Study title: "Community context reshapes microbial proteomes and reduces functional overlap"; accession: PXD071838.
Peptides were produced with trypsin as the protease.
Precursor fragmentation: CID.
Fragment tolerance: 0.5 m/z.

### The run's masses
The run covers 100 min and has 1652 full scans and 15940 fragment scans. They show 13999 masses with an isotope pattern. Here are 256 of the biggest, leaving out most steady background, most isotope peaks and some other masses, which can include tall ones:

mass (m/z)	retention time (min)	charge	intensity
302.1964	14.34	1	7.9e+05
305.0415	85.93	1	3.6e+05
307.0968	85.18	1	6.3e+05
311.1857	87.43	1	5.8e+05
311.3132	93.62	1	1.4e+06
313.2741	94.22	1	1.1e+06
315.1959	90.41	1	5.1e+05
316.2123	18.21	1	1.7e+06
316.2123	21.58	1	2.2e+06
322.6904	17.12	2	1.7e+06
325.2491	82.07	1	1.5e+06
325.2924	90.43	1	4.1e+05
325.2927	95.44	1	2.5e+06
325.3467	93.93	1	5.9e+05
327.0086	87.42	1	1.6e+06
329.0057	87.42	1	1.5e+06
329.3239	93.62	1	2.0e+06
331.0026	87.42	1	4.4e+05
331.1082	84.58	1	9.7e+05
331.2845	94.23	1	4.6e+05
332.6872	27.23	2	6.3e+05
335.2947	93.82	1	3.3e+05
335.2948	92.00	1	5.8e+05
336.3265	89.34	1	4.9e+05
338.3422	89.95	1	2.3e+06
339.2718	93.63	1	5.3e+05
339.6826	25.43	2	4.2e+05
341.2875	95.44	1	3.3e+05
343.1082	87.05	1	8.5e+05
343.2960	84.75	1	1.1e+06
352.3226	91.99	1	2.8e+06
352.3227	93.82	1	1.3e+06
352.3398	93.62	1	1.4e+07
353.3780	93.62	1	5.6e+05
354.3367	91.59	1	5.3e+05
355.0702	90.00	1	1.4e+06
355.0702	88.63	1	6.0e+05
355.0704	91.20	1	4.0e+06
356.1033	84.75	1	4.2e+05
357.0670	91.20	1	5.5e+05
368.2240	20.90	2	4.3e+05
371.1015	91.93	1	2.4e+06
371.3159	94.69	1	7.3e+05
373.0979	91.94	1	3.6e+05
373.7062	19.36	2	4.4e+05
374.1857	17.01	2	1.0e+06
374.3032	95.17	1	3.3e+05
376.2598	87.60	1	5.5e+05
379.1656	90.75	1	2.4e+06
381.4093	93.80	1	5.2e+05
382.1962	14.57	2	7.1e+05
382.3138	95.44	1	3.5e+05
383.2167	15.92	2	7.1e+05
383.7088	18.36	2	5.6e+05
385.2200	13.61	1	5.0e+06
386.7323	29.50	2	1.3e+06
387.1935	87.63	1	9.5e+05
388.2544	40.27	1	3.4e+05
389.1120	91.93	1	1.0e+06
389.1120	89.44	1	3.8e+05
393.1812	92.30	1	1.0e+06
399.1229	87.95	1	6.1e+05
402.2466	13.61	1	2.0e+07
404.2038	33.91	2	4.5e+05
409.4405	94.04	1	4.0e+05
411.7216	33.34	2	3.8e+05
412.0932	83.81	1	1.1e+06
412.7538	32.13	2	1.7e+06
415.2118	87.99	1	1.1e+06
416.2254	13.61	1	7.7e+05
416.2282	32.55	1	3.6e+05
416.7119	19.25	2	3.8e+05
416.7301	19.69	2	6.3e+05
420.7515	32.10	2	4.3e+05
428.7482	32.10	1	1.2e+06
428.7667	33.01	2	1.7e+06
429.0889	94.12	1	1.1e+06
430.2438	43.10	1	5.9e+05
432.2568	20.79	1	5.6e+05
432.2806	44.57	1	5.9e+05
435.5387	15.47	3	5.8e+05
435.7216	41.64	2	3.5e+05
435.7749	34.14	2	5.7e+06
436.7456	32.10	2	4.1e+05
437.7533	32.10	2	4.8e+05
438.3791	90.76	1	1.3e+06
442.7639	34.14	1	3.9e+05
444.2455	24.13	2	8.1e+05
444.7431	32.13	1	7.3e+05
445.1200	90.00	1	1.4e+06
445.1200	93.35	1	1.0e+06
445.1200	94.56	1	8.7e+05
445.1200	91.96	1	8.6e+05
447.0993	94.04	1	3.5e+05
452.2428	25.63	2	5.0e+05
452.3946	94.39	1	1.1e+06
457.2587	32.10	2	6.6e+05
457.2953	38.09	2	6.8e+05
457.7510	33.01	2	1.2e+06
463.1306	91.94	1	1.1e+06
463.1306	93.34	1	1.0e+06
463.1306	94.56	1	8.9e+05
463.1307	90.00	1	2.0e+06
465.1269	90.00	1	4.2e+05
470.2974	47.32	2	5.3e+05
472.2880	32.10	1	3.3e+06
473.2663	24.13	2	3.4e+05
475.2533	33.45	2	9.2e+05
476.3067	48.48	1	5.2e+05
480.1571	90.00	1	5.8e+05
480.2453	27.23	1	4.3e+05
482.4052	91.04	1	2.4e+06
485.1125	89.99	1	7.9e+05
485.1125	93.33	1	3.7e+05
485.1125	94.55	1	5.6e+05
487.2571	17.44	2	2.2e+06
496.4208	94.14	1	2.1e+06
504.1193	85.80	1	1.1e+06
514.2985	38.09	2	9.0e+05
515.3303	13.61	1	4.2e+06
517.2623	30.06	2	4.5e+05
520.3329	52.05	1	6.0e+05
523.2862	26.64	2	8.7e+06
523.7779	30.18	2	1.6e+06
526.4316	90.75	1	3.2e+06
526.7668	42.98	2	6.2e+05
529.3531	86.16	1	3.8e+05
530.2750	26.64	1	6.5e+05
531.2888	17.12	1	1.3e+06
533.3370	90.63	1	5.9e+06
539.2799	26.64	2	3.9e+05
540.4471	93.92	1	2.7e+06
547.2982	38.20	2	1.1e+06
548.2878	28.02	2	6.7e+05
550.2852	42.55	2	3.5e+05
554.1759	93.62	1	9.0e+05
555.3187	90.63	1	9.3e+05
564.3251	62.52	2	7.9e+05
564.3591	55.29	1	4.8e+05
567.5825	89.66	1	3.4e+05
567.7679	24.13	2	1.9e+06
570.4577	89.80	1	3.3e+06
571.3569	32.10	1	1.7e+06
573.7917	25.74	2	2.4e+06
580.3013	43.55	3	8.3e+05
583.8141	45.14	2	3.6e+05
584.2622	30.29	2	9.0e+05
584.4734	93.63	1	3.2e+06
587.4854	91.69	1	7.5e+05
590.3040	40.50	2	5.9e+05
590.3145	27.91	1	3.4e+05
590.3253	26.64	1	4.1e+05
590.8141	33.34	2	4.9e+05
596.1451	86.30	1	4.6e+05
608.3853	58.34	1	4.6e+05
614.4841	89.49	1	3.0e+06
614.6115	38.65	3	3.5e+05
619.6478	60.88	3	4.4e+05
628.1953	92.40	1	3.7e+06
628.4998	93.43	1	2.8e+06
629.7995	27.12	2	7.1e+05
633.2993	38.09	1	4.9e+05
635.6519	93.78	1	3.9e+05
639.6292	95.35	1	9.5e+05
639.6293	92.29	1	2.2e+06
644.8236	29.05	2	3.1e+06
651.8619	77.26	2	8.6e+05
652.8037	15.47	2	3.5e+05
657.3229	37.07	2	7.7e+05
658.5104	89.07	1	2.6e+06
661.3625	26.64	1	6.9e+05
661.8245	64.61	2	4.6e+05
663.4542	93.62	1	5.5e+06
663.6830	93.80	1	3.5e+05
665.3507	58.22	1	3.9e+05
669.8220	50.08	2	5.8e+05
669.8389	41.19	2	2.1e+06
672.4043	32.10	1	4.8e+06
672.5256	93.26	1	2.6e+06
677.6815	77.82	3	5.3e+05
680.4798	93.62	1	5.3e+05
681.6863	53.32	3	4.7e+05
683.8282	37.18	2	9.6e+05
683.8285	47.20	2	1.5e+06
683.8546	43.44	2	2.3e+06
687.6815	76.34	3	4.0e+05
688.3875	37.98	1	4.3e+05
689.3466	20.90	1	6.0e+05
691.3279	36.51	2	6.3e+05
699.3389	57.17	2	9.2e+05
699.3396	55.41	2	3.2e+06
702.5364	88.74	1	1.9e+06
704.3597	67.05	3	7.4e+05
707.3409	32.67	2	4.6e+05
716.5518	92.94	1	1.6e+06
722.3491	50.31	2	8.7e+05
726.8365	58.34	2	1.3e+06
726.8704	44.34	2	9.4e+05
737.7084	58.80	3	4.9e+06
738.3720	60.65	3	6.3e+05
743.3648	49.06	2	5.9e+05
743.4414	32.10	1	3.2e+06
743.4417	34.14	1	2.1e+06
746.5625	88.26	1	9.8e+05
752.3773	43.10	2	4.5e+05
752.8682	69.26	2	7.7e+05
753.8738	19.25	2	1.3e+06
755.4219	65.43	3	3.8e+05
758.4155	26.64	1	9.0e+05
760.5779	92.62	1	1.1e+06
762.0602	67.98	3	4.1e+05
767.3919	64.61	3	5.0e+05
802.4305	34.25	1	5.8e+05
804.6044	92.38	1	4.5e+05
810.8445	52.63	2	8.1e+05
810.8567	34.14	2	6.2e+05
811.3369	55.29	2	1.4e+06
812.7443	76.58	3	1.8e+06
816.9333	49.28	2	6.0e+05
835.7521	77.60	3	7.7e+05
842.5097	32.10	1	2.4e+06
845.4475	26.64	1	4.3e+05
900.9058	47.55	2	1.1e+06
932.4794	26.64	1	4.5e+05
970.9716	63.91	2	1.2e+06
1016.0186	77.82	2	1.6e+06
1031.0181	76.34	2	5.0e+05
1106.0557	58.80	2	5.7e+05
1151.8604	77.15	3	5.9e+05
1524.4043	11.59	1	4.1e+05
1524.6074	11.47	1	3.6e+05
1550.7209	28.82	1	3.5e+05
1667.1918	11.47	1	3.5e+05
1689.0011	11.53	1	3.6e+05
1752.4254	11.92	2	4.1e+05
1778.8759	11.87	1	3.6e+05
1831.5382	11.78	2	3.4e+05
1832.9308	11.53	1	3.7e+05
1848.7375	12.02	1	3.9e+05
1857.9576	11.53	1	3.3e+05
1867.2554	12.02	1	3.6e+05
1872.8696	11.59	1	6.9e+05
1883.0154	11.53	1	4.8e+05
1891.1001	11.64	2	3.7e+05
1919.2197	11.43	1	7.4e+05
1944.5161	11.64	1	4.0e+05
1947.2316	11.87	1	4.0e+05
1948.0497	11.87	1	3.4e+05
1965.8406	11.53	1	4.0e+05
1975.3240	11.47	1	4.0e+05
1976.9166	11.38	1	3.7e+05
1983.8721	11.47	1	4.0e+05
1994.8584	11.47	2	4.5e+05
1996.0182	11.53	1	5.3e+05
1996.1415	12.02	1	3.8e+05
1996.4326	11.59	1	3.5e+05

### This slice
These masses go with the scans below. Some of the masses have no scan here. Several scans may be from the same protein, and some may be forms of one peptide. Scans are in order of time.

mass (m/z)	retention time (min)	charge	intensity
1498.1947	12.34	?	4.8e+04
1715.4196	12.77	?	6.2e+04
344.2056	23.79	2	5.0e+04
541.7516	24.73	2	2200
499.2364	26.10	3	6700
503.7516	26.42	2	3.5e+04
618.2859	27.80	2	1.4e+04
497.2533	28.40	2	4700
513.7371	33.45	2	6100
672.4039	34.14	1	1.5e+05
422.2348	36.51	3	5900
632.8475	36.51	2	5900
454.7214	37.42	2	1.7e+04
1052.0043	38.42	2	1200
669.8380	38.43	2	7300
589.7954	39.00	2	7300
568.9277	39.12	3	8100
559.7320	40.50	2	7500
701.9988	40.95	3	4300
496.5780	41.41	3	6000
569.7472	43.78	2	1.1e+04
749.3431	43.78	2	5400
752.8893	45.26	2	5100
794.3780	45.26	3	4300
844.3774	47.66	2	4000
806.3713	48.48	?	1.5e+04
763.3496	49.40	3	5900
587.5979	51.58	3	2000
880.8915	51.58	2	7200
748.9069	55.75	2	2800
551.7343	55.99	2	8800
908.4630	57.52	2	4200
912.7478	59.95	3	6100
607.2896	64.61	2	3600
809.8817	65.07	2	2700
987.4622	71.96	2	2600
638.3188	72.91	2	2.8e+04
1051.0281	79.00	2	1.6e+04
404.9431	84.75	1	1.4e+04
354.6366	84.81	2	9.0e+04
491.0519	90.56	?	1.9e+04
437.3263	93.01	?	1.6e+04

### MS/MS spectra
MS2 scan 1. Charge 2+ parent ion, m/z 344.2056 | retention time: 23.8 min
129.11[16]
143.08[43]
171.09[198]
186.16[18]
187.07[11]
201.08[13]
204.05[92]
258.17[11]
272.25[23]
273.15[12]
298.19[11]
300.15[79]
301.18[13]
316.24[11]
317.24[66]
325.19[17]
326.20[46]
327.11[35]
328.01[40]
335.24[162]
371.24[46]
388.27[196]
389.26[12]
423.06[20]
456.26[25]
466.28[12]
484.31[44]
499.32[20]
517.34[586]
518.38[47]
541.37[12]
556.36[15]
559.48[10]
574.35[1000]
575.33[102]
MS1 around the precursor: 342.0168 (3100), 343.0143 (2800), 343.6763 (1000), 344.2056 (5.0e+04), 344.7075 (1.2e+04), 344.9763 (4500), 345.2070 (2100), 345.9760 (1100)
Peaks accounted for: y2 +GK (204.05), y3 +L (317.24), y4 +A (388.27), y5 +E (517.34), y6 +G (574.35), b2 +LG (171.09), b3 +E (300.15), b5 +AL (484.31), y5-H2O (499.32), a2 (143.08), a3 (272.25), a5 (456.26), prec-H2O 2+ (335.24), y4 M+1 (389.26), y5 M+1 (518.38), y6 M+1 (575.33)
Peptide: LGEALGK
Estimated confidence: 98%
Other candidates: n/a

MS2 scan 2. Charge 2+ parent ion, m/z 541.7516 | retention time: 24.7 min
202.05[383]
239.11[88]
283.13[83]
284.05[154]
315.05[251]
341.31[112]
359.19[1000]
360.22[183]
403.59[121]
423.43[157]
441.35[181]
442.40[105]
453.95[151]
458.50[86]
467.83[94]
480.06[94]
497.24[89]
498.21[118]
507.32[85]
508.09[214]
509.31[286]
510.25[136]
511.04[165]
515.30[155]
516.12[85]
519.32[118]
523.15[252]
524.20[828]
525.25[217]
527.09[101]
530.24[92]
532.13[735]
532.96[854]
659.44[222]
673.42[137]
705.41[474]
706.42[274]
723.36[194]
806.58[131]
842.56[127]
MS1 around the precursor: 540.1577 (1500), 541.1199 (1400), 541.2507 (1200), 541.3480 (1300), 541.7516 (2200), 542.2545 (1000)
Peaks accounted for: y3 +PDK (359.19), y5 +GV (515.30), y7 +GT (673.42), y10 2+ +GGM(+15.99) (467.83), b8 (723.36), y4-NH3 (441.35), b8-H2O (705.41), prec-H2O 2+ (532.13), y3 M+1 (360.22), b8-H2O M+1 (706.42)
Peptide: FGGM(+15.99)GTGVPDK at M+1
Estimated confidence: 85%
Other candidates: FEM(+15.99)EQNLR [5%]
Another sequence also explains some of the peaks.

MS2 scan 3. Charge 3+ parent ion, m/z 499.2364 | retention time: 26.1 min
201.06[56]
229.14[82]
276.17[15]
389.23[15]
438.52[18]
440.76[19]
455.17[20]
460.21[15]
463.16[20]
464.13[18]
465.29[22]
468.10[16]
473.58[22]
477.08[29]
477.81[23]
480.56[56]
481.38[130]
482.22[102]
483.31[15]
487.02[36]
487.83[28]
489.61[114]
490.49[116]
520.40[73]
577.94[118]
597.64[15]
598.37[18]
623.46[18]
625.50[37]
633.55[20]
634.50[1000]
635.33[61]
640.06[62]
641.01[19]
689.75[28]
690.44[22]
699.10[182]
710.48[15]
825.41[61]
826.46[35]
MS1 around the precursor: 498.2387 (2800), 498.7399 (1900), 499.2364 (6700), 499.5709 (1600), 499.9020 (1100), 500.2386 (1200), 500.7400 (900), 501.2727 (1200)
Peaks accounted for: y9 2+ (520.40), y10 2+ +D (577.94), y11 2+ +L (634.50), y12 2+ +E (699.10), b2 +VE (229.14), b9 2+ (481.38), a2 (201.06)
Peptide: VELDTSDSNMKEK
Estimated confidence: 90%
Other candidates: n/a

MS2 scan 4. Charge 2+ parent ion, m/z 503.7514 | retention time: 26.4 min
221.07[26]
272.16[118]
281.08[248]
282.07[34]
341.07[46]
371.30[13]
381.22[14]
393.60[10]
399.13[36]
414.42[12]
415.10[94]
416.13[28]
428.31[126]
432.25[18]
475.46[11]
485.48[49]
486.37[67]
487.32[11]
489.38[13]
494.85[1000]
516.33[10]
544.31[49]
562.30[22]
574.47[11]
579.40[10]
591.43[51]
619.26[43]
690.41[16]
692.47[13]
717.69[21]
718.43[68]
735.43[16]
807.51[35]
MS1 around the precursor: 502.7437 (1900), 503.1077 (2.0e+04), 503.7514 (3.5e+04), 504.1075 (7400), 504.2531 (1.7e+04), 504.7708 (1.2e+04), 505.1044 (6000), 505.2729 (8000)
Peaks accounted for: y2 +PR (272.16), y4 +GV (428.31), y5 +Y (591.43), y7 +DT (807.51), b4-NH3 (399.13), b5-NH3 (562.30), b6-NH3 (619.26), b7-NH3 (718.43), prec-H2O 2+ (494.85)
Peptide: QADTYGVPR
Estimated confidence: 99%
Other candidates: n/a

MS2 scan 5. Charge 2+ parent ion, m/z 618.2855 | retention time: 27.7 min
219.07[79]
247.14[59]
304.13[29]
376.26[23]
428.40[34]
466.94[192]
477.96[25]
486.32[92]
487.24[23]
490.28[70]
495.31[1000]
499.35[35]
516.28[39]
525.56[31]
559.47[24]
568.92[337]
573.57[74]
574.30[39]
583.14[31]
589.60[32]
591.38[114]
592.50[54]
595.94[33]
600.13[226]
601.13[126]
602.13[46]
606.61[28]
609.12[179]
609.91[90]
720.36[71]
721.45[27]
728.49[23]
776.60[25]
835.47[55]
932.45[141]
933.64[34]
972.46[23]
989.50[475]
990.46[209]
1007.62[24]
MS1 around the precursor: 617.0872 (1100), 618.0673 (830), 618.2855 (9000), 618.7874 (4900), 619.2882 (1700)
Peaks accounted for: y3 +SNR (376.26), y4 +N (490.28), y5 +T (591.38), y6 +E (720.36), y7 +D (835.47), y8 +P (932.45), y8 2+ (466.94), y9 +G (989.50), y9 2+ (495.31), y10 2+ +F (568.92), b2 +VF (247.14), b3 +G (304.13), b5 +PD (516.28), y5-NH3 (574.30), y9-NH3 (972.46), y9-H2O 2+ (486.32), b7-H2O (728.49), prec-H2O 2+ (609.12), y5 M+1 (592.50), y6 M+1 (721.45), y8 M+1 (933.64), y9 M+1 (990.46)
Peptide: VFGPDETNSNR
Estimated confidence: 99%
Other candidates: n/a

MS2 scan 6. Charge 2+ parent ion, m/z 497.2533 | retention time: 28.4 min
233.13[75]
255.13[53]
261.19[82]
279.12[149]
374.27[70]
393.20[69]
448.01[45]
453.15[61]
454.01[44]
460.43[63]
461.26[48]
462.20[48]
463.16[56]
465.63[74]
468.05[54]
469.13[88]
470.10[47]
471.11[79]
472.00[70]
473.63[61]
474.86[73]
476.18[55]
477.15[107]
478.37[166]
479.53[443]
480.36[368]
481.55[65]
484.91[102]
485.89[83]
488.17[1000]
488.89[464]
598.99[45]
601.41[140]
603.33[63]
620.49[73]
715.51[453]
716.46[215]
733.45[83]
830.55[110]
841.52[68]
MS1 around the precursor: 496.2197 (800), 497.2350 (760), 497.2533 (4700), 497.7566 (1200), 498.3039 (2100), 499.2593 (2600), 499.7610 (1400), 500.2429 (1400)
Peaks accounted for: y2 +NK (261.19), y3 +I (374.27), y5 +IN (601.41), y6 +N (715.51), y7 +D (830.55), b2 +YD (279.12), b3 +N (393.20), b6 +INI (733.45), b5-NH3 (603.33), a4 (478.37), y6 M+1 (716.46)
Peptide: YDNININK
Estimated confidence: 99%
Other candidates: n/a

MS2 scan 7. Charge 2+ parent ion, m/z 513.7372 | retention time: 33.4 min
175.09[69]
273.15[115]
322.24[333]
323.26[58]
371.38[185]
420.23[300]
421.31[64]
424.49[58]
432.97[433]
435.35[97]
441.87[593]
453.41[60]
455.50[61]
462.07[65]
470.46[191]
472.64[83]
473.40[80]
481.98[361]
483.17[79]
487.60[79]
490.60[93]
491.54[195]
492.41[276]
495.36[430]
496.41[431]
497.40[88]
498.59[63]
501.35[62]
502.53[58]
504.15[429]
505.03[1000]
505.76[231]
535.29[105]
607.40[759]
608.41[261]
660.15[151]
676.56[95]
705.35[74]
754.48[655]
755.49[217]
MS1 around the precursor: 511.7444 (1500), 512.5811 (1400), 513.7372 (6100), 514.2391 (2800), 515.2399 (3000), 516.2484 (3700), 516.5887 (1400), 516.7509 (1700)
Peaks accounted for: y1 +R (175.09), y2 +F (322.24), y3 +L (435.35), y4 +G (492.41), y5 +N(+0.98) (607.40), y6 +M(+15.99) (754.48), y7 2+ +Q (441.87), y8 2+ +G (470.46), b3 +SGQ (273.15), b4 +M(+15.99) (420.23), b5 +N(+0.98) (535.29), b7 +GL (705.35), prec-H2O 2+ (505.03), b4 M+1 (421.31), y5 M+1 (608.41), y6 M+1 (755.49)
Peptide: SGQM(+15.99)N(+0.98)GLFR
Estimated confidence: 99%
Other candidates: n/a

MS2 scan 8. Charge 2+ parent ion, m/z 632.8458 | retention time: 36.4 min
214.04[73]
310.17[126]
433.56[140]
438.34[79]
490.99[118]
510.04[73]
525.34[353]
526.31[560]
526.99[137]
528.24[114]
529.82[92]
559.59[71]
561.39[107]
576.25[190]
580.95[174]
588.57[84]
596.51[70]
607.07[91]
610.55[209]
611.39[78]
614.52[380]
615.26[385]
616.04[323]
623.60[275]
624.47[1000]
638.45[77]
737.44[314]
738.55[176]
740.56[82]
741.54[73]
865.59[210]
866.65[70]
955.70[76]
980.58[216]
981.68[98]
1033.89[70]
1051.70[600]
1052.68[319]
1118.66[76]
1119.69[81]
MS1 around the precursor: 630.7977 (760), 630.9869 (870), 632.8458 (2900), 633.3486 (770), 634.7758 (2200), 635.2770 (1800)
Peaks accounted for: y2 +YK (310.17), y3 +Q (438.34), y4 +S (525.34), y5 +I (638.45), y6 +V (737.44), y7 +K (865.59), y7 2+ (433.56), y8 +D (980.58), y8 2+ (490.99), y9 +A (1051.70), y9 2+ (526.31), b2 +NV (214.04), b5 +ADK (528.24), b7 +VI (740.56), b9 +SQ (955.70), b10 +Y (1118.66), y6 M+1 (738.55), y7 M+1 (866.65), y8 M+1 (981.68), y9 M+1 (1052.68)
Peptide: NVADKVISQYK
Estimated confidence: 99%
Other candidates: n/a

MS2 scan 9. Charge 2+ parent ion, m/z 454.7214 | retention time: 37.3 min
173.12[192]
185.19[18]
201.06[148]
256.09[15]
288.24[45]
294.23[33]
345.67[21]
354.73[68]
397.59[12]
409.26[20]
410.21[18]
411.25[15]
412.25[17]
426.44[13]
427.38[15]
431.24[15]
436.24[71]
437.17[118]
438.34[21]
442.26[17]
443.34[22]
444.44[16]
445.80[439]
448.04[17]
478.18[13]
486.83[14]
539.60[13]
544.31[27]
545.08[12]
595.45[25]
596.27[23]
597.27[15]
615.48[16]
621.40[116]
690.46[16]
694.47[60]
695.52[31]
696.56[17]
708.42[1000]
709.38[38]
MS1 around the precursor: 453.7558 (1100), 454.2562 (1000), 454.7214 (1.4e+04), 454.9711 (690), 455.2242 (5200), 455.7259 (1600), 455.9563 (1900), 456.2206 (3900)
Peaks accounted for: y2 +FK (294.23), y3 +D (409.26), y5 +PD (621.40), y6 +S (708.42), y6 2+ (354.73), b2 +SI (201.06), b3 +S (288.24), y6-H2O 2+ (345.67), a2 (173.12), prec-H2O 2+ (445.80), y6 M+1 (709.38)
Peptide: SISPDDFK
Estimated confidence: 98%
Other candidates: n/a

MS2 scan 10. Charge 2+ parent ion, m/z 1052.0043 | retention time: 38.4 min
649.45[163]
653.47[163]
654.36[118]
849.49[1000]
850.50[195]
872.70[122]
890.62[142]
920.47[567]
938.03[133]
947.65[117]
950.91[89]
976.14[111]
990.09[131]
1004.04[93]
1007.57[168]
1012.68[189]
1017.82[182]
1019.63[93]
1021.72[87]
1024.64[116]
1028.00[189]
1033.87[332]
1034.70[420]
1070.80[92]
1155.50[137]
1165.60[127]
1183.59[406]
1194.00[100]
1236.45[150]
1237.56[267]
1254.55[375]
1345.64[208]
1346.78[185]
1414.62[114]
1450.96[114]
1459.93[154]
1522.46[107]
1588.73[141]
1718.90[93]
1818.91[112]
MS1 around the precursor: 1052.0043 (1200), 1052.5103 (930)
Peaks accounted for: y6 (653.47), y8 +PV (849.49), y9 +A (920.47), y10 +V (1019.63), y13 +PDN (1345.64), y14 +N (1459.93), y15 +E (1588.73), y17 +TE (1818.91), b11 (1183.59), b12 +A (1254.55), y19-H2O 2+ (1007.57), b11-H2O (1165.60), b12-H2O (1236.45), b12-NH3 (1237.56), a11 (1155.50), y8 M+1 (850.50), y13 M+1 (1346.78)
Peptide: AVNTEENPDNVAPVAYNGTK
Estimated confidence: 90%
Other candidates: n/a

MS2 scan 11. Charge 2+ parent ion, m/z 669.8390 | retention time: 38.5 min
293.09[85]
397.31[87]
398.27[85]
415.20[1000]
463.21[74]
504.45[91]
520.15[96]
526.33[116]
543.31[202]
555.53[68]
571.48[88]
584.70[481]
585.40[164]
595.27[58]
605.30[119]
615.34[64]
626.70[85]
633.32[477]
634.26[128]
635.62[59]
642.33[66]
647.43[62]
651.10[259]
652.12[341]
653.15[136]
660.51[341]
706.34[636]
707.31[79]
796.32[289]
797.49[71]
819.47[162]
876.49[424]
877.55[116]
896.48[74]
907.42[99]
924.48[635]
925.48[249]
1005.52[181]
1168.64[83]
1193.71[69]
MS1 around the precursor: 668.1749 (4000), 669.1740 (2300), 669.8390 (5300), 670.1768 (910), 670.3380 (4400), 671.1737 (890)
Peaks accounted for: y4 (415.20), y5 +Q (543.31), y6 +Y (706.34), y7 +I (819.47), y8 +G (876.49), y9 +E (1005.52), y10 +Y (1168.64), y10 2+ (584.70), b4 (463.21), b5 +G (520.15), b6 +I (633.32), b7 +Y (796.32), b8 +Q (924.48), y4-H2O (397.31), y5-NH3 (526.33), b6-H2O (615.34), b8-NH3 (907.42), a6 (605.30), a8 (896.48), prec-H2O 2+ (660.51), b6 M+1 (634.26), y6 M+1 (707.31), b7 M+1 (797.49), y8 M+1 (877.55), b8 M+1 (925.48)
Peptide: AVYEGIYQPGNK
Estimated confidence: 99%
Other candidates: n/a

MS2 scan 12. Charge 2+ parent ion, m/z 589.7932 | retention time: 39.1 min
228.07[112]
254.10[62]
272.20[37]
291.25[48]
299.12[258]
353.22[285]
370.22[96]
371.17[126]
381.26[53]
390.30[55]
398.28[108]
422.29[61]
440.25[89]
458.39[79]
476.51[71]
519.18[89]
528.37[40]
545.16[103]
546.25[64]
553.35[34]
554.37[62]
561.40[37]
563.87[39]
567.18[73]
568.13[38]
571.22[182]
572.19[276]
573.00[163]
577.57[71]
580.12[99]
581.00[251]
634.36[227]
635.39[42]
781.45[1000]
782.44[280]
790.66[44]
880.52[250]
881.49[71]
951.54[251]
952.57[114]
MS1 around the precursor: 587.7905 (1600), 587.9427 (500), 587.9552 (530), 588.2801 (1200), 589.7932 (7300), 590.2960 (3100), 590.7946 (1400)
Peaks accounted for: y3 +TNR (390.30), y4 +E (519.18), y5 +D (634.36), y6 +F (781.45), y7 +V (880.52), y8 +A (951.54), y8 2+ (476.51), b2 +LN (228.07), b3 +A (299.12), b4 +V (398.28), b5 +F (545.16), y2-NH3 (272.20), b4-NH3 (381.26), b5-NH3 (528.37), a4 (370.22), prec-H2O 2+ (581.00), y5 M+1 (635.39), y6 M+1 (782.44), y7 M+1 (881.49), y8 M+1 (952.57)
Peptide: LNAVFDETNR
Estimated confidence: 99%
Other candidates: n/a

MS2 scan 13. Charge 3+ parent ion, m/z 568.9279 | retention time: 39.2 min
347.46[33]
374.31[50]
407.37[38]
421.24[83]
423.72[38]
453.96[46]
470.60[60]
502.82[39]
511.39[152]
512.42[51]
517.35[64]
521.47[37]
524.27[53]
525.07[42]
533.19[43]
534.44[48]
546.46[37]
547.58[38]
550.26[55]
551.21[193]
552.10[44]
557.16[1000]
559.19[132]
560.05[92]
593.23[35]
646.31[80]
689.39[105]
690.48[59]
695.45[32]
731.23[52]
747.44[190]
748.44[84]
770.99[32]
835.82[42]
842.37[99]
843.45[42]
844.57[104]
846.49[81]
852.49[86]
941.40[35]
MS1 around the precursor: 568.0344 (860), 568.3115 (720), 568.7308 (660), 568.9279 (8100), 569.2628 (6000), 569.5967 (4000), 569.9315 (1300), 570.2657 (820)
Peaks accounted for: y4 (517.35), y5 +E (646.31), y6 +T (747.44), y7 +V (846.49), y7 2+ (423.72), b5-H2O (593.23), b7-NH3 (842.37), b7-H2O 2+ (421.24), y6 M+1 (748.44), b7-NH3 M+1 (843.45)
Peptide: QDDDHTFVTEEQIK
Estimated confidence: 90%
Other candidates: n/a

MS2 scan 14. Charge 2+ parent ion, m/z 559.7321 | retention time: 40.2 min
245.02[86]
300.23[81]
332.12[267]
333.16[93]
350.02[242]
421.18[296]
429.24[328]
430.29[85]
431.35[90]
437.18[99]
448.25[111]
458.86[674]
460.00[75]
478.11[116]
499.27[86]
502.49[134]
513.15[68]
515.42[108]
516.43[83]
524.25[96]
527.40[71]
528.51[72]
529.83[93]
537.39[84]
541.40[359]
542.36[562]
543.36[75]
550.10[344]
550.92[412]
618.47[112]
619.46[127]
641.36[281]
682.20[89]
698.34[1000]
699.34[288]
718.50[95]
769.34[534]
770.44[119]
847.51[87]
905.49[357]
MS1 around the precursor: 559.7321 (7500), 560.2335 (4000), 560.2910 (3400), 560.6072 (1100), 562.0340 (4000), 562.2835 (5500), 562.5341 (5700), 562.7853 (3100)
Peaks accounted for: y3 +FDR (437.18), y5 +GM(+15.99) (641.36), y6 +G (698.34), y7 +A (769.34), y8 2+ +F (458.86), y9 2+ +S (502.49), b4 (421.18), b5 +G (478.11), b7 +GM(+15.99) (682.20), b3-H2O (332.12), b3 or y6 2+ (350.02), prec-H2O 2+ (550.92), y6 M+1 (699.34), y7 M+1 (770.44)
Peptide: DSFAGGM(+15.99)FDR
Estimated confidence: 99%
Other candidates: n/a

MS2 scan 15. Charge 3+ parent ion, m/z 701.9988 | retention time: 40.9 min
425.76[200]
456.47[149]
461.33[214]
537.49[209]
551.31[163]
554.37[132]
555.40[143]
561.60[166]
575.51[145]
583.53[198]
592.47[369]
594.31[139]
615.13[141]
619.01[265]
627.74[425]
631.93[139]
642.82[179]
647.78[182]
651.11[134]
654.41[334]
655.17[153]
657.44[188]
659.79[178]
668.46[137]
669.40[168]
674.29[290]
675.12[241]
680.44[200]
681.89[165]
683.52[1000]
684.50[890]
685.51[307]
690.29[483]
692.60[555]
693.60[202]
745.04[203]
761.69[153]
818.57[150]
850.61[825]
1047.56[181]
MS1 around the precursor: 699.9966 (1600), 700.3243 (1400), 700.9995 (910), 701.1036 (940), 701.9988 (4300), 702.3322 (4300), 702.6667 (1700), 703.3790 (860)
Peaks accounted for: y6 (654.41), y8 +PV (850.61), y9 2+ +A (461.33), y13 2+ (674.29), b11 2+ (592.47), b12 2+ +A (627.74), b15 2+ +PVA (761.69), b12-H2O 2+ (619.01), y5 or b11-H2O 2+ (583.53)
Peptide: AVNTEENPDNVAPVAYN(+0.98)GTK
Estimated confidence: 85%
Other candidates: n/a

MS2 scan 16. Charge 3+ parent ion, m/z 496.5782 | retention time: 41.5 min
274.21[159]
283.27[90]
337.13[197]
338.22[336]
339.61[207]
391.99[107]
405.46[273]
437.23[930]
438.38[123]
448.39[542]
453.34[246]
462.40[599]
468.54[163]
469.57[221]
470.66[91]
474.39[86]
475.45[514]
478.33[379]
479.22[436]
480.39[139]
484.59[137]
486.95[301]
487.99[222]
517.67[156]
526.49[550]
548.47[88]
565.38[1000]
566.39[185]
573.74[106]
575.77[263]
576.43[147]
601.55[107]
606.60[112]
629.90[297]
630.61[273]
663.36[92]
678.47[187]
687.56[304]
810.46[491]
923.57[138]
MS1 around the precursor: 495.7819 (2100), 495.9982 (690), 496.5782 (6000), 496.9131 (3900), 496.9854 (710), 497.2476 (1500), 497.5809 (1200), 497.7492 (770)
Peaks accounted for: y2 +YR (338.22), y3 +V (437.23), y4 +Q (565.38), y4 2+ (283.27), y5 +L (678.47), y9 2+ (606.60), b5 (663.36), b6 +F (810.46), b7 +L (923.57), b7 2+ (462.40), b8 2+ +Q (526.49), b9 2+ +V (575.77), b7-H2O 2+ (453.34), y3 M+1 (438.38), y4 M+1 (566.39)
Peptide: M(+15.99)EKEEFLQVYR
Estimated confidence: 99%
Other candidates: n/a

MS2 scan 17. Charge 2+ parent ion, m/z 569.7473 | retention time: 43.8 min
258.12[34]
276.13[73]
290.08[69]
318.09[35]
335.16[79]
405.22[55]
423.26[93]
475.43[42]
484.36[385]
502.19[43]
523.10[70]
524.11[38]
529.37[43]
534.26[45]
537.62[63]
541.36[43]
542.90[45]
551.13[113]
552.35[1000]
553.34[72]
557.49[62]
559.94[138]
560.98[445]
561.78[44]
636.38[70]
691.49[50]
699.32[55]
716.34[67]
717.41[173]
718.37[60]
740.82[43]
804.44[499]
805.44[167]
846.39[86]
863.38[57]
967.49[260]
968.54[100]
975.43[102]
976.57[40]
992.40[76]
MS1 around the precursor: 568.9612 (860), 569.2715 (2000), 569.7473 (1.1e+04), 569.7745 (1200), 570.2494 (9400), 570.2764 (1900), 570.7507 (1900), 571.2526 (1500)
Peaks accounted for: y2 +EK (276.13), y3 +F (423.26), y5 +M(+15.99)F (717.41), y6 +S (804.44), y7 +Y (967.49), y7 2+ (484.36), b3 +GNY (335.16), b6 +SM(+15.99)F (716.34), b7 +F (863.38), b8 +E (992.40), y2-H2O (258.12), b3-NH3 (318.09), b5-H2O (551.13), b7-NH3 (846.39), b8-NH3 (975.43), y4-H2O or b5-NH3 (552.35), prec-H2O 2+ (560.98), y5 M+1 (718.37), y6 M+1 (805.44), y7 M+1 (968.54), b8-NH3 M+1 (976.57)
Peptide: GNYSM(+15.99)FFEK
Estimated confidence: 99%
Other candidates: n/a

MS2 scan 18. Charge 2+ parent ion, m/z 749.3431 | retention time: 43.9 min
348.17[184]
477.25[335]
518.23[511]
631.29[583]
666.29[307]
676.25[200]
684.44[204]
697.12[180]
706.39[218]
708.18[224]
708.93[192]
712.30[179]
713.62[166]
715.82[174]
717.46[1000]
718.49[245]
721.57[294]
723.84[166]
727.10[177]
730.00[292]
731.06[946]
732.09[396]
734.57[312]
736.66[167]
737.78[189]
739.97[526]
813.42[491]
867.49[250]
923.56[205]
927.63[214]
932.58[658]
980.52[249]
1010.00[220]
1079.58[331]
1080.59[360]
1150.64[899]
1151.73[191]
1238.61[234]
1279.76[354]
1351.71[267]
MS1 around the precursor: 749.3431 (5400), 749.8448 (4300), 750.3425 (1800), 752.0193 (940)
Peaks accounted for: y4 (518.23), y5 +I (631.29), y8 +DSV (932.58), y9 +M(+15.99) (1079.58), y10 +A (1150.64), y11 +E (1279.76), y12 2+ +A (676.25), b3 +M(+15.99)AE (348.17), b8 (867.49), b9 +I (980.52), b11 +EE (1238.61), b12 +I (1351.71), y6-NH3 (713.62), prec-H2O 2+ (739.97), y10 M+1 (1151.73)
Peptide: M(+15.99)AEAM(+15.99)DSVIEEIK
Estimated confidence: 99%
Other candidates: n/a

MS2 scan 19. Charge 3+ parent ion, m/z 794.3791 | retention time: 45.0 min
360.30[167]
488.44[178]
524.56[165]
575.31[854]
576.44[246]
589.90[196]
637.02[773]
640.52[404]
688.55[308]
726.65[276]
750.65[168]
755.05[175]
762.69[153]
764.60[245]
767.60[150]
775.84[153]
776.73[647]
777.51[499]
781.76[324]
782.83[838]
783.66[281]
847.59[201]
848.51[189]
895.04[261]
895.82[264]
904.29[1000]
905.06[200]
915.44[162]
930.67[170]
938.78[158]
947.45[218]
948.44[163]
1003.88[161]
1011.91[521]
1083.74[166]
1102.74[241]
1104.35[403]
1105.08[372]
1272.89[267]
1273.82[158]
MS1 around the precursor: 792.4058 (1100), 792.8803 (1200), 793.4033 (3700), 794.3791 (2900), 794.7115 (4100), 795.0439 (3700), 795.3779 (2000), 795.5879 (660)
Peaks accounted for: y3 +GQR (360.30), y4 +Q (488.44), y5 +S (575.31), y6 +L (688.55), y9 +GAN (930.67), y11 +GD (1102.74), y15 2+ (782.83), b10 2+ (589.90), b11 2+ +T (640.52), b13 2+ +GD (726.65), b14 2+ +G (755.05), b16 2+ +AN (847.59), b17 2+ +L (904.29), b18 2+ +S (947.45), b19 2+ +Q (1011.91), b21 2+ +GQ (1104.35), b15-H2O 2+ (781.76), b17-H2O 2+ (895.04), b18-H2O 2+ (938.78), y5 M+1 (576.44)
Peptide: RLPDGYDTM(+15.99)LTGDGANLSQGQR
Estimated confidence: 90%
Other candidates: n/a

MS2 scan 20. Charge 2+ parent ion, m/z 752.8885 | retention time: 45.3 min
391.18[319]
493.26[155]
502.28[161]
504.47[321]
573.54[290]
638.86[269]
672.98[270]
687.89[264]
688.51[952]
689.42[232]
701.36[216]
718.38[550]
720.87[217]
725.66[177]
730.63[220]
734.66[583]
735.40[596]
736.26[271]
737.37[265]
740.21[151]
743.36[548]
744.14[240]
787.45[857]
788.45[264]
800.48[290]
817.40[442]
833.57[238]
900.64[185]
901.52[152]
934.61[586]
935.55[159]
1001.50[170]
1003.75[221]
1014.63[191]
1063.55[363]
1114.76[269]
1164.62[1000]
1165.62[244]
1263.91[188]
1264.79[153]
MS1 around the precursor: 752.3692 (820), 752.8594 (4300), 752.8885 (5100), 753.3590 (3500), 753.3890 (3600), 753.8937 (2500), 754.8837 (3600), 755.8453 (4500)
Peaks accounted for: y3 +DEK (391.18), y4 +I (504.47), y6 +TI (718.38), y7 +D (833.57), y8 +T (934.61), y9 +E (1063.55), y10 +T (1164.62), y11 +V (1263.91), b8 (787.45), b10 +TI (1001.50), b11 +I (1114.76), y6-NH3 (701.36), b8 M+1 (788.45), y8 M+1 (935.55), y10 M+1 (1165.62), y11 M+1 (1264.79)
Peptide: AAVVTETDTIIDEK
Estimated confidence: 99%
Other candidates: n/a

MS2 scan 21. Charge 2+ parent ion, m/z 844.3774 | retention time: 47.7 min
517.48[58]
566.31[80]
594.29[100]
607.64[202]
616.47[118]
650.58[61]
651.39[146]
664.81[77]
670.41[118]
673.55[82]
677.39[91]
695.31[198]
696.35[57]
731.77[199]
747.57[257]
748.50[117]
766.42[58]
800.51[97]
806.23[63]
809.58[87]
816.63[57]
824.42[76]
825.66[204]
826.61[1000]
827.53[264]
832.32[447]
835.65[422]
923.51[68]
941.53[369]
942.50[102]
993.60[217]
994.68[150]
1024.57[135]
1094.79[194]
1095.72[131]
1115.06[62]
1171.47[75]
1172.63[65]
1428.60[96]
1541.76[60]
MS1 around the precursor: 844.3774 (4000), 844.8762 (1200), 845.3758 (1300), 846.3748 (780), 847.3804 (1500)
Peaks accounted for: y4 (517.48), y6 +TE (747.57), y8 +FV (993.60), y9 +T (1094.79), y10 2+ +H (616.47), y12 2+ +DD (731.77), b5 (594.29), b6 +T (695.31), b8 +FV (941.53), b10 +TE (1171.47), b12 +EQ (1428.60), b13 +I (1541.76), y10-H2O 2+ (607.64), b6-H2O (677.39), b7-H2O (824.42), b8-H2O (923.51), b9-H2O (1024.57), a5 (566.31), prec-H2O 2+ (835.65), b6 M+1 (696.35), y6 M+1 (748.50), b8 M+1 (942.50), y8 M+1 (994.68), y9 M+1 (1095.72), b10 M+1 (1172.63)
Peptide: (-17.03)-QDDDHTFVTEEQIK
Estimated confidence: 99%
Other candidates: n/a

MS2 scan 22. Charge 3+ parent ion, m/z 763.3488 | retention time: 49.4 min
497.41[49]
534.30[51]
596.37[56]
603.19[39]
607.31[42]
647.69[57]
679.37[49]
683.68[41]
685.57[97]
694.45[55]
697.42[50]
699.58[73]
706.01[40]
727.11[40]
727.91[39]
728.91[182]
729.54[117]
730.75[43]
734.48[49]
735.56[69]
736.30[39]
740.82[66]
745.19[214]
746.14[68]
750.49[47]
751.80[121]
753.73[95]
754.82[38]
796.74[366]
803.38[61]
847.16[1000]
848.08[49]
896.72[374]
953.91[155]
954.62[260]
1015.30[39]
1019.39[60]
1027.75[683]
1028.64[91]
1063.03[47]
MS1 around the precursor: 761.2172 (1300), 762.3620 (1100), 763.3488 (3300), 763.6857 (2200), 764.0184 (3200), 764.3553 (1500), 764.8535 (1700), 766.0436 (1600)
Peaks accounted for: y6 (694.45), y15 2+ (796.74), y16 2+ +T (847.16), y17 2+ +V (896.72), y18 2+ +D (953.91), y19 2+ +F (1027.75), y19 3+ (685.57), b4 (497.41), b5 +V (596.37), b6 +T (697.42), b7-H2O (750.49)
Peptide: YAFDVTAPGEKDGQDM(+15.99)TELGK
Estimated confidence: 99%
Other candidates: n/a

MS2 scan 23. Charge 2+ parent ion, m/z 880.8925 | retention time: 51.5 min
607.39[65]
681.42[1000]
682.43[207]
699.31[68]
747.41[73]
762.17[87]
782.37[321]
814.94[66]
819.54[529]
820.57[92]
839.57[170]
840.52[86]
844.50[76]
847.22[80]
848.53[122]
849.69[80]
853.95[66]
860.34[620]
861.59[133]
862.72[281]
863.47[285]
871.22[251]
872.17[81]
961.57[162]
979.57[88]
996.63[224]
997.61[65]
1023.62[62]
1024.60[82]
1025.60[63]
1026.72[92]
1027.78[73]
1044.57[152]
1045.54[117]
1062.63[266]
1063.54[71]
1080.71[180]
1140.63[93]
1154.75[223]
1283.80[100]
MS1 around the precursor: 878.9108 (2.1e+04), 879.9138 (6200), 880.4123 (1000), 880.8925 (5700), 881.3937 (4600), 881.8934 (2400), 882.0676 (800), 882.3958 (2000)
Peaks accounted for: y5 (681.42), y6 +T (782.37), y8 +IT (996.63), y10 +GT (1154.75), y11 +E (1283.80), b5 (607.39), b9 (979.57), b10 +T (1080.71), b7-H2O (747.41), b9-H2O (961.57), b10-H2O (1062.63), y5 M+1 (682.43), y8 M+1 (997.61)
Peptide: GYQEEGTITTPFDM(+15.99)R
Estimated confidence: 90%
Other candidates: n/a

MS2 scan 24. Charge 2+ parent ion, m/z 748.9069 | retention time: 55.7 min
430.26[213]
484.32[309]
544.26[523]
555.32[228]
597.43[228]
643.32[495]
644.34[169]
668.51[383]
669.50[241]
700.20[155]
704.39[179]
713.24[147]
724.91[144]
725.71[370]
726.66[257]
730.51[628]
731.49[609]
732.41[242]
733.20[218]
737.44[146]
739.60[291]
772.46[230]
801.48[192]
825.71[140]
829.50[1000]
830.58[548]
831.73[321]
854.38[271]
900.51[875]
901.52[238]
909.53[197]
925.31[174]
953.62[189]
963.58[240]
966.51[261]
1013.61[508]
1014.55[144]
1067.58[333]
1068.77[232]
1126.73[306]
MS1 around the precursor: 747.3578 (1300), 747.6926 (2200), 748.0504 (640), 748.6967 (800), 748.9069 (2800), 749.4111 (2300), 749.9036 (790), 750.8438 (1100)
Peaks accounted for: y4 (430.26), y5 +N (544.26), y6 +V (643.32), y7 +E (772.46), y8 +G (829.50), y9 +A (900.51), y10 +I (1013.61), y11 +I (1126.73), b5 (484.32), b6 +I (597.43), b7 +A (668.51), b9 +GE (854.38), b10 +V (953.62), b11 +N (1067.58), y6 M+1 (644.34), y8 M+1 (830.58), y9 M+1 (901.52), y10 M+1 (1014.55), b11 M+1 (1068.77)
Peptide: ALGEIIAGEVNPSAR
Estimated confidence: 99%
Other candidates: n/a

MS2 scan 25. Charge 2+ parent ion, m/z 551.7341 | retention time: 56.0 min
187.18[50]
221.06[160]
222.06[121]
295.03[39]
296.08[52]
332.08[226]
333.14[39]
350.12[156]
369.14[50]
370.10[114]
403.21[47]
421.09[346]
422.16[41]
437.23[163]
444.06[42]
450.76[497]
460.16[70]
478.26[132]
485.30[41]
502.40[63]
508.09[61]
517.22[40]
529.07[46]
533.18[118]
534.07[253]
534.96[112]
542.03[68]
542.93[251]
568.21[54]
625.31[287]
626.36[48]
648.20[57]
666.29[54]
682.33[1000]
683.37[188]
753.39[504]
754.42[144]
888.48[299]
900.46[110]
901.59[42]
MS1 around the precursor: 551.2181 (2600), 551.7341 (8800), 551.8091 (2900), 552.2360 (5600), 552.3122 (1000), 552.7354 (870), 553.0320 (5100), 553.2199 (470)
Against scan 14, this peptide measures about 16.00 Da lighter. The peaks in common include scan 14's b4, b5 and y3. Moved by the same mass, divided by the ion's charge: scan 14's b7 to 666.29, y5 to 625.31, y6 to 682.33, y7 to 753.39, y8 2+ to 450.76.
Peaks accounted for: y3 +FDR (437.23), y4 +M (568.21), y5 +G (625.31), y6 +G (682.33), y7 +A (753.39), y8 +F (900.46), y8 2+ (450.76), b3 +DSF (350.12), b4 +A (421.09), b5 +G (478.26), b7 +GM (666.29), y9-H2O 2+ (485.30), b3-H2O (332.08), b4-H2O (403.21), b5-H2O (460.16), b6-H2O (517.22), b7-H2O (648.20), prec-H2O 2+ (542.93), b4 M+1 (422.16), y5 M+1 (626.36), y6 M+1 (683.37), y7 M+1 (754.42), y8 M+1 (901.59)
Peptide: DSFAGGMFDR
Estimated confidence: 99%
Other candidates: n/a

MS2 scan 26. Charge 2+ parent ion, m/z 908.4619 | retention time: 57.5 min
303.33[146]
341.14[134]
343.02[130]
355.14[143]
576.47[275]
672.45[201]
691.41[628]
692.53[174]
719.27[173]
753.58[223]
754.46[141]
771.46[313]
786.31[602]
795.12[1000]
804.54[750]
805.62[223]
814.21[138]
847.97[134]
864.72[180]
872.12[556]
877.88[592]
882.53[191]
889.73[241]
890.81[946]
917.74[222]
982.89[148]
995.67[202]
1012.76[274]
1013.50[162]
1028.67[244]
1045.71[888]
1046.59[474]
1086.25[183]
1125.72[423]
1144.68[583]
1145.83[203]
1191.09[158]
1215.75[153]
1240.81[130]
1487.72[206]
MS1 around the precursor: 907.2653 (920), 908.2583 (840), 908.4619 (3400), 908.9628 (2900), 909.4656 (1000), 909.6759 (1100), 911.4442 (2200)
Peaks accounted for: y3 +GAR (303.33), y6 +SAD (576.47), y7 +D (691.41), y8 +L (804.54), y9 +I (917.74), y10 +Q (1045.71), y11 +V (1144.68), y12 +A (1215.75), y15 +GTN (1487.72), y16 2+ +T (795.12), b7 (672.45), b8 +V (771.46), b10 +QI (1012.76), b11 +L (1125.72), b12 +D (1240.81), y10-NH3 (1028.67), b8-H2O (753.58), b9-NH3 (882.53), b10-NH3 (995.67), y7 M+1 (692.53), y8 M+1 (805.62), y10 M+1 (1046.59), y11 M+1 (1145.83)
Peptide: NITGTNAVQILDSADGAR
Estimated confidence: 99%
Other candidates: n/a

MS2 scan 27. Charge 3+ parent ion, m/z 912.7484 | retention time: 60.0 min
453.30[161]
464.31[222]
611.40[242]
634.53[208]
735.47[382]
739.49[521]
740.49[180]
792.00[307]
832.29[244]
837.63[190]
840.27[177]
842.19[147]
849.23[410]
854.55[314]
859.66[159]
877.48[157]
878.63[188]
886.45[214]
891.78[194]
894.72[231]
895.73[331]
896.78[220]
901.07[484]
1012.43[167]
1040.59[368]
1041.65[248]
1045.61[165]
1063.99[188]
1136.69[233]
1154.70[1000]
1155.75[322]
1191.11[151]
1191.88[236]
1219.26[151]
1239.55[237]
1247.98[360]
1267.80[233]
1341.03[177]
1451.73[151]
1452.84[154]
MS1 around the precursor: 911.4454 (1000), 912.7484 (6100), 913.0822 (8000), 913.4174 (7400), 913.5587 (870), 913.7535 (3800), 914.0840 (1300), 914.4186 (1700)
Peaks accounted for: y4 (464.31), y5 +F (611.40), y7 +GA (739.49), y8 +D (854.55), y10 +EG (1040.59), y11 +N (1154.70), y12 +I (1267.80), y12 2+ (634.53), y16 2+ (837.63), y19 2+ +YGE (1012.43), y22 2+ +DDK (1191.11), y23 2+ +L (1247.98), y23 3+ (832.29), b7 (877.48), b13 2+ (735.47), b14 2+ +I (792.00), b15 2+ +N (849.23), b4-H2O (453.30), b9-H2O (1045.61), b13-H2O (1451.73), y7 M+1 (740.49), y10 M+1 (1041.65), y11 M+1 (1155.75)
Peptide: EILDDKYGEGGYEINEGDGAFYGPK
Estimated confidence: 99%
Other candidates: n/a

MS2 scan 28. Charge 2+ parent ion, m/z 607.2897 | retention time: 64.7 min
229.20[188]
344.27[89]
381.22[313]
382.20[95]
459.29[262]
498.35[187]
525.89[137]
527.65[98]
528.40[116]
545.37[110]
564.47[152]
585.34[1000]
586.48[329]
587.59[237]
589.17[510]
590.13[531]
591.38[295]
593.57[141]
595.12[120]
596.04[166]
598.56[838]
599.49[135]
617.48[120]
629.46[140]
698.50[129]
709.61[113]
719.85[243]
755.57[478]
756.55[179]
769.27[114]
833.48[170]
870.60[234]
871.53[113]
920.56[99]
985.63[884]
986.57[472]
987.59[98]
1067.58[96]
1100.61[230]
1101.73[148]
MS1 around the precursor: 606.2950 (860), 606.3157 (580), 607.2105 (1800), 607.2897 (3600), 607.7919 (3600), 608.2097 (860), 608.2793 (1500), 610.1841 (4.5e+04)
Peaks accounted for: y3 +SFK (381.22), y4 +F (528.40), y5 +G (585.34), y6 +L (698.50), y7 +G (755.57), y8 +D (870.60), y9 +D (985.63), y10 +D (1100.61), b2 +LD (229.20), b3 +D (344.27), b4 +D (459.29), b6 +GL (629.46), b8 +GF (833.48), b9 +S (920.56), b10 +F (1067.58), b5-H2O (498.35), prec-H2O 2+ (598.56), y3 M+1 (382.20), y5 M+1 (586.48), y7 M+1 (756.55), y8 M+1 (871.53), y9 M+1 (986.57), y10 M+1 (1101.73)
Peptide: LDDDGLGFSFK
Estimated confidence: 99%
Other candidates: n/a

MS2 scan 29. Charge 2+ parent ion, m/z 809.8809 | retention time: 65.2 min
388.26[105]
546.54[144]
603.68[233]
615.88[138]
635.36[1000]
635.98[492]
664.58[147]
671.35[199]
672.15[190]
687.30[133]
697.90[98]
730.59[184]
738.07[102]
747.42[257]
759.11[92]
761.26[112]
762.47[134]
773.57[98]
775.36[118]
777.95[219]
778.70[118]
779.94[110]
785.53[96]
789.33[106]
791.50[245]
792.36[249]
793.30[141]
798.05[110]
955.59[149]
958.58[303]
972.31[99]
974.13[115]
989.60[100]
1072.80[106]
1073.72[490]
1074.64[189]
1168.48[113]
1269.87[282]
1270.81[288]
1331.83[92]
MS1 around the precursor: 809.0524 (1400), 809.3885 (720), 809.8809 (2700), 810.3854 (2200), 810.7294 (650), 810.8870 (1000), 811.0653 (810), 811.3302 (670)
Peaks accounted for: y3 +VNR (388.26), y5 +YL (664.58), y7 +FM(+15.99) (958.58), y8 +D (1073.72), y10 +PV (1269.87), y10 2+ (635.36), b5 (546.54), b8 +DFM(+15.99) (955.59), y8 M+1 (1074.64)
Peptide: YGEPVDFM(+15.99)YLVNR
Estimated confidence: 90%
Other candidates: n/a

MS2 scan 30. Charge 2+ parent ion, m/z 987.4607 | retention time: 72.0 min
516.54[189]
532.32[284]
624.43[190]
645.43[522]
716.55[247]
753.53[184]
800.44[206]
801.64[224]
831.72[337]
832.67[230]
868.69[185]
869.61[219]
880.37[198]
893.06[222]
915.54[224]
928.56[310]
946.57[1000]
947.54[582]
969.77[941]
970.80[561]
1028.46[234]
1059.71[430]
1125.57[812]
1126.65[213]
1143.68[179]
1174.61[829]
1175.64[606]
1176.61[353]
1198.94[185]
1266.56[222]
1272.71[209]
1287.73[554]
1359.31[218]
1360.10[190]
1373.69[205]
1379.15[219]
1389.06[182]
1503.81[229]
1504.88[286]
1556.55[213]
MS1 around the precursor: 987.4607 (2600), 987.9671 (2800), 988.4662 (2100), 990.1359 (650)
Peaks accounted for: y5 (532.32), y6 +L (645.43), y7 +A (716.55), y9 +DD (946.57), y10 +I (1059.71), y11 +D (1174.61), y12 +L (1287.73), y14 +DT (1503.81), b7 (800.44), b8 +D (915.54), b9 +I (1028.46), b10 +D (1143.68), b10-H2O (1125.57), y9 M+1 (947.54), y11 M+1 (1175.64)
Peptide: VWNADTLDIDDALNADGR
Estimated confidence: 99%
Other candidates: n/a

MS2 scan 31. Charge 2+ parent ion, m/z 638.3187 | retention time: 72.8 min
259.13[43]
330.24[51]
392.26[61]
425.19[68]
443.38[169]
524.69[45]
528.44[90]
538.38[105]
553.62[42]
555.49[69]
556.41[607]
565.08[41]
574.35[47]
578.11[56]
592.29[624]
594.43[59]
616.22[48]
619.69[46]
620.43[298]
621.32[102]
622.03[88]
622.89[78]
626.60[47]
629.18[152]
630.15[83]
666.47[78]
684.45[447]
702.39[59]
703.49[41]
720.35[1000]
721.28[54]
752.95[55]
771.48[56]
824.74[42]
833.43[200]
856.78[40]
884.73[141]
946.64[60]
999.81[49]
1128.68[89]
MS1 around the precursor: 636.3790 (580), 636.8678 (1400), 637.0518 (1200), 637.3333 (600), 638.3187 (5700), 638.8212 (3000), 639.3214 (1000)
Peaks accounted for: y3 +DEE (392.26), y5 +SL (592.29), y6 +Q (720.35), y7 +I (833.43), y8 +L (946.64), b3 +SLE (330.24), b4 +L (443.38), b5 +I (556.41), b6 +Q (684.45), b7 +S (771.48), b8 +L (884.73), b10 +DE (1128.68), y2-H2O (259.13), y5-H2O (574.35), y6-H2O (702.39), b4-H2O (425.19), b5-H2O (538.38), b6-H2O (666.47), a5 (528.44), prec-H2O 2+ (629.18), y6 M+1 (721.28)
Peptide: SLELIQSLDEE
Estimated confidence: 99%
Other candidates: n/a

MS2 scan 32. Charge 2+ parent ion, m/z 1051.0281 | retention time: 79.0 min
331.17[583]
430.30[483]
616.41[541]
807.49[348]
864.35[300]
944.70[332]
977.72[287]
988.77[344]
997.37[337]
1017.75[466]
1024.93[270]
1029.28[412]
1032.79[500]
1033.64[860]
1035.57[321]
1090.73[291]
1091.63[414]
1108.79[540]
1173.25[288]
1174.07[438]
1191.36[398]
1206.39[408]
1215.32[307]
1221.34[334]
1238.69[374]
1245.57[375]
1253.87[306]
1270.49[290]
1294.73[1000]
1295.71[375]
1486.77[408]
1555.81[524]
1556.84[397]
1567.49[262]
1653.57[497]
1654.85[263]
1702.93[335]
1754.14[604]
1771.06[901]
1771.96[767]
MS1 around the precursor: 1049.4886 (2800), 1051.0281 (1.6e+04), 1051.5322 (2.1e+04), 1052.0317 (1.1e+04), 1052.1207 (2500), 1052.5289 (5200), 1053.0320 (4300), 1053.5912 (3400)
Peaks accounted for: y3 +PSK (331.17), y4 +V (430.30), y6 +SV (616.41), y10 (1108.79), y12 +GE (1294.73), y14 +NF (1555.81), y15 +F (1702.93), b7 (807.49), b8 +G (864.35), b16 (1771.06), y10-H2O (1090.73), b15-NH3 (1654.85), y12 M+1 (1295.71), y14 M+1 (1556.84), b16 M+1 (1771.96)
Peptide: DLGLFNFGEETYVSVVPSK
Estimated confidence: 90%
Other candidates: n/a

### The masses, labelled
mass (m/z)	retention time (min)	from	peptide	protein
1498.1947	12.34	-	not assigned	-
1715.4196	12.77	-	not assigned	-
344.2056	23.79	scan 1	LGEALGK	fusA
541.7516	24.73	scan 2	FGGM(+15.99)GTGVPDK at M+1	glgB
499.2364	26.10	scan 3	VELDTSDSNMKEK	thrS
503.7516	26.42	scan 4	QADTYGVPR	fusA
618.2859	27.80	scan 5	VFGPDETNSNR	Probable phosphoketolase (A0A1M5Z387)
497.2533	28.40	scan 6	YDNININK	ATP-binding cassette, subfamily B (A0A1M5TP35)
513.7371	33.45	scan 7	SGQM(+15.99)N(+0.98)GLFR	thrS
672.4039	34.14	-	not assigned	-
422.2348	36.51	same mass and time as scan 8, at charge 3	NVADKVISQYK	fusA
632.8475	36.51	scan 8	NVADKVISQYK	fusA
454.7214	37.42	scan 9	SISPDDFK	thrS
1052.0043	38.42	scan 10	AVNTEENPDNVAPVAYNGTK	non-reducing end alpha-L-arabinofuranosidase (A0A1M6C3N9)
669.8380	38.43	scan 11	AVYEGIYQPGNK	non-reducing end alpha-L-arabinofuranosidase (A0A1M6C3N9)
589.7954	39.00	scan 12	LNAVFDETNR	Probable phosphoketolase (A0A1M5Z387)
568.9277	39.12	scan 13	QDDDHTFVTEEQIK	thrS
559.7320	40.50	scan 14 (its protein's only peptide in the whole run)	DSFAGGM(+15.99)FDR	Raffinose/stachyose/melibiose transport system substrate-binding protein (A0A1M5ZZ36) (rests on one peptide)
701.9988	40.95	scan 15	AVNTEENPDNVAPVAYN(+0.98)GTK	non-reducing end alpha-L-arabinofuranosidase (A0A1M6C3N9)
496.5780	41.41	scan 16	M(+15.99)EKEEFLQVYR	thrS
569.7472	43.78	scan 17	GNYSM(+15.99)FFEK	fusA
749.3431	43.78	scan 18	M(+15.99)AEAM(+15.99)DSVIEEIK	Probable phosphoketolase (A0A1M5Z387)
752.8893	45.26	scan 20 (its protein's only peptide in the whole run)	AAVVTETDTIIDEK	Penicillin-binding protein 1A (A0A1M6FJS9) (rests on one peptide)
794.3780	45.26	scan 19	RLPDGYDTM(+15.99)LTGDGANLSQGQR	ATP-binding cassette, subfamily B (A0A1M5TP35)
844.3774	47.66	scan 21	(-17.03)-QDDDHTFVTEEQIK	thrS
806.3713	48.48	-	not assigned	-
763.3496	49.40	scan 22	YAFDVTAPGEKDGQDM(+15.99)TELGK	Probable phosphoketolase (A0A1M5Z387)
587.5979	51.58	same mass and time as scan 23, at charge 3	GYQEEGTITTPFDM(+15.99)R	Probable phosphoketolase (A0A1M5Z387)
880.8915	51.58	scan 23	GYQEEGTITTPFDM(+15.99)R	Probable phosphoketolase (A0A1M5Z387)
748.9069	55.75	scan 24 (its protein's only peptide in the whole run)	ALGEIIAGEVNPSAR	Beta-glucosidase (A0A1M6DT29) (rests on one peptide)
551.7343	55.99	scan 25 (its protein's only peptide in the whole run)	DSFAGGMFDR	Raffinose/stachyose/melibiose transport system substrate-binding protein (A0A1M5ZZ36) (rests on one peptide)
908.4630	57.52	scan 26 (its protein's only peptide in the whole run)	NITGTNAVQILDSADGAR	Capsular polysaccharide biosynthesis protein (A0A1M5YM33) (rests on one peptide)
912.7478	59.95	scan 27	EILDDKYGEGGYEINEGDGAFYGPK	thrS
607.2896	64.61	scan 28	LDDDGLGFSFK	glgB
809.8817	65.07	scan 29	YGEPVDFM(+15.99)YLVNR	glgB
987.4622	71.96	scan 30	VWNADTLDIDDALNADGR	Probable phosphoketolase (A0A1M5Z387)
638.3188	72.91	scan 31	SLELIQSLDEE	thrS
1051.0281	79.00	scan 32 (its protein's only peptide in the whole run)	DLGLFNFGEETYVSVVPSK	Levanase (A0A1M7IN99) (rests on one peptide)
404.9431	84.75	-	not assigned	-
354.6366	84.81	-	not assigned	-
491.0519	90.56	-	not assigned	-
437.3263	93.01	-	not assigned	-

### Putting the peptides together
- Scans 1, 4, 8 and 17: 4 peptides of Elongation factor G (fusA, A0A1M5ZRX4, Butyrivibrio fibrisolvens). These scans cover residues 135-143, 434-440, 679-687 and 694-704 of its 706 residues.
- Scans 2, 28 and 29: 3 peptides of 1,4-alpha-glucan branching enzyme GlgB (glgB, A0A1M5ZPA4, Butyrivibrio fibrisolvens). These scans cover residues 219-231, 377-387 and 592-602 of its 722 residues.
- Scans 3, 7, 9, 13, 16, 21, 27 and 31: 7 peptides of Threonine--tRNA ligase (thrS, A0A1M6AUL9, Butyrivibrio fibrisolvens). These scans cover residues 1-11, 52-59, 331-339, 345-358, 406-430, 534-546 and 602-612 of its 612 residues.
- Scans 5, 12, 18, 22, 23 and 30: 6 peptides of Probable phosphoketolase (SAMN02745229_01966, A0A1M5Z387, Butyrivibrio fibrisolvens). These scans cover residues 257-269, 387-407, 424-462 and 721-735 of its 795 residues.
- Scans 6 and 19: 2 peptides of ATP-binding cassette, subfamily B (SAMN02745229_00582, A0A1M5TP35, Butyrivibrio fibrisolvens). These scans cover residues 484-491 and 546-567 of its 665 residues.
- Scans 10, 11 and 15: 2 peptides of non-reducing end alpha-L-arabinofuranosidase (SAMN02745229_03265, A0A1M6C3N9, Butyrivibrio fibrisolvens). These scans cover residues 36-47 and 461-480 of its 502 residues.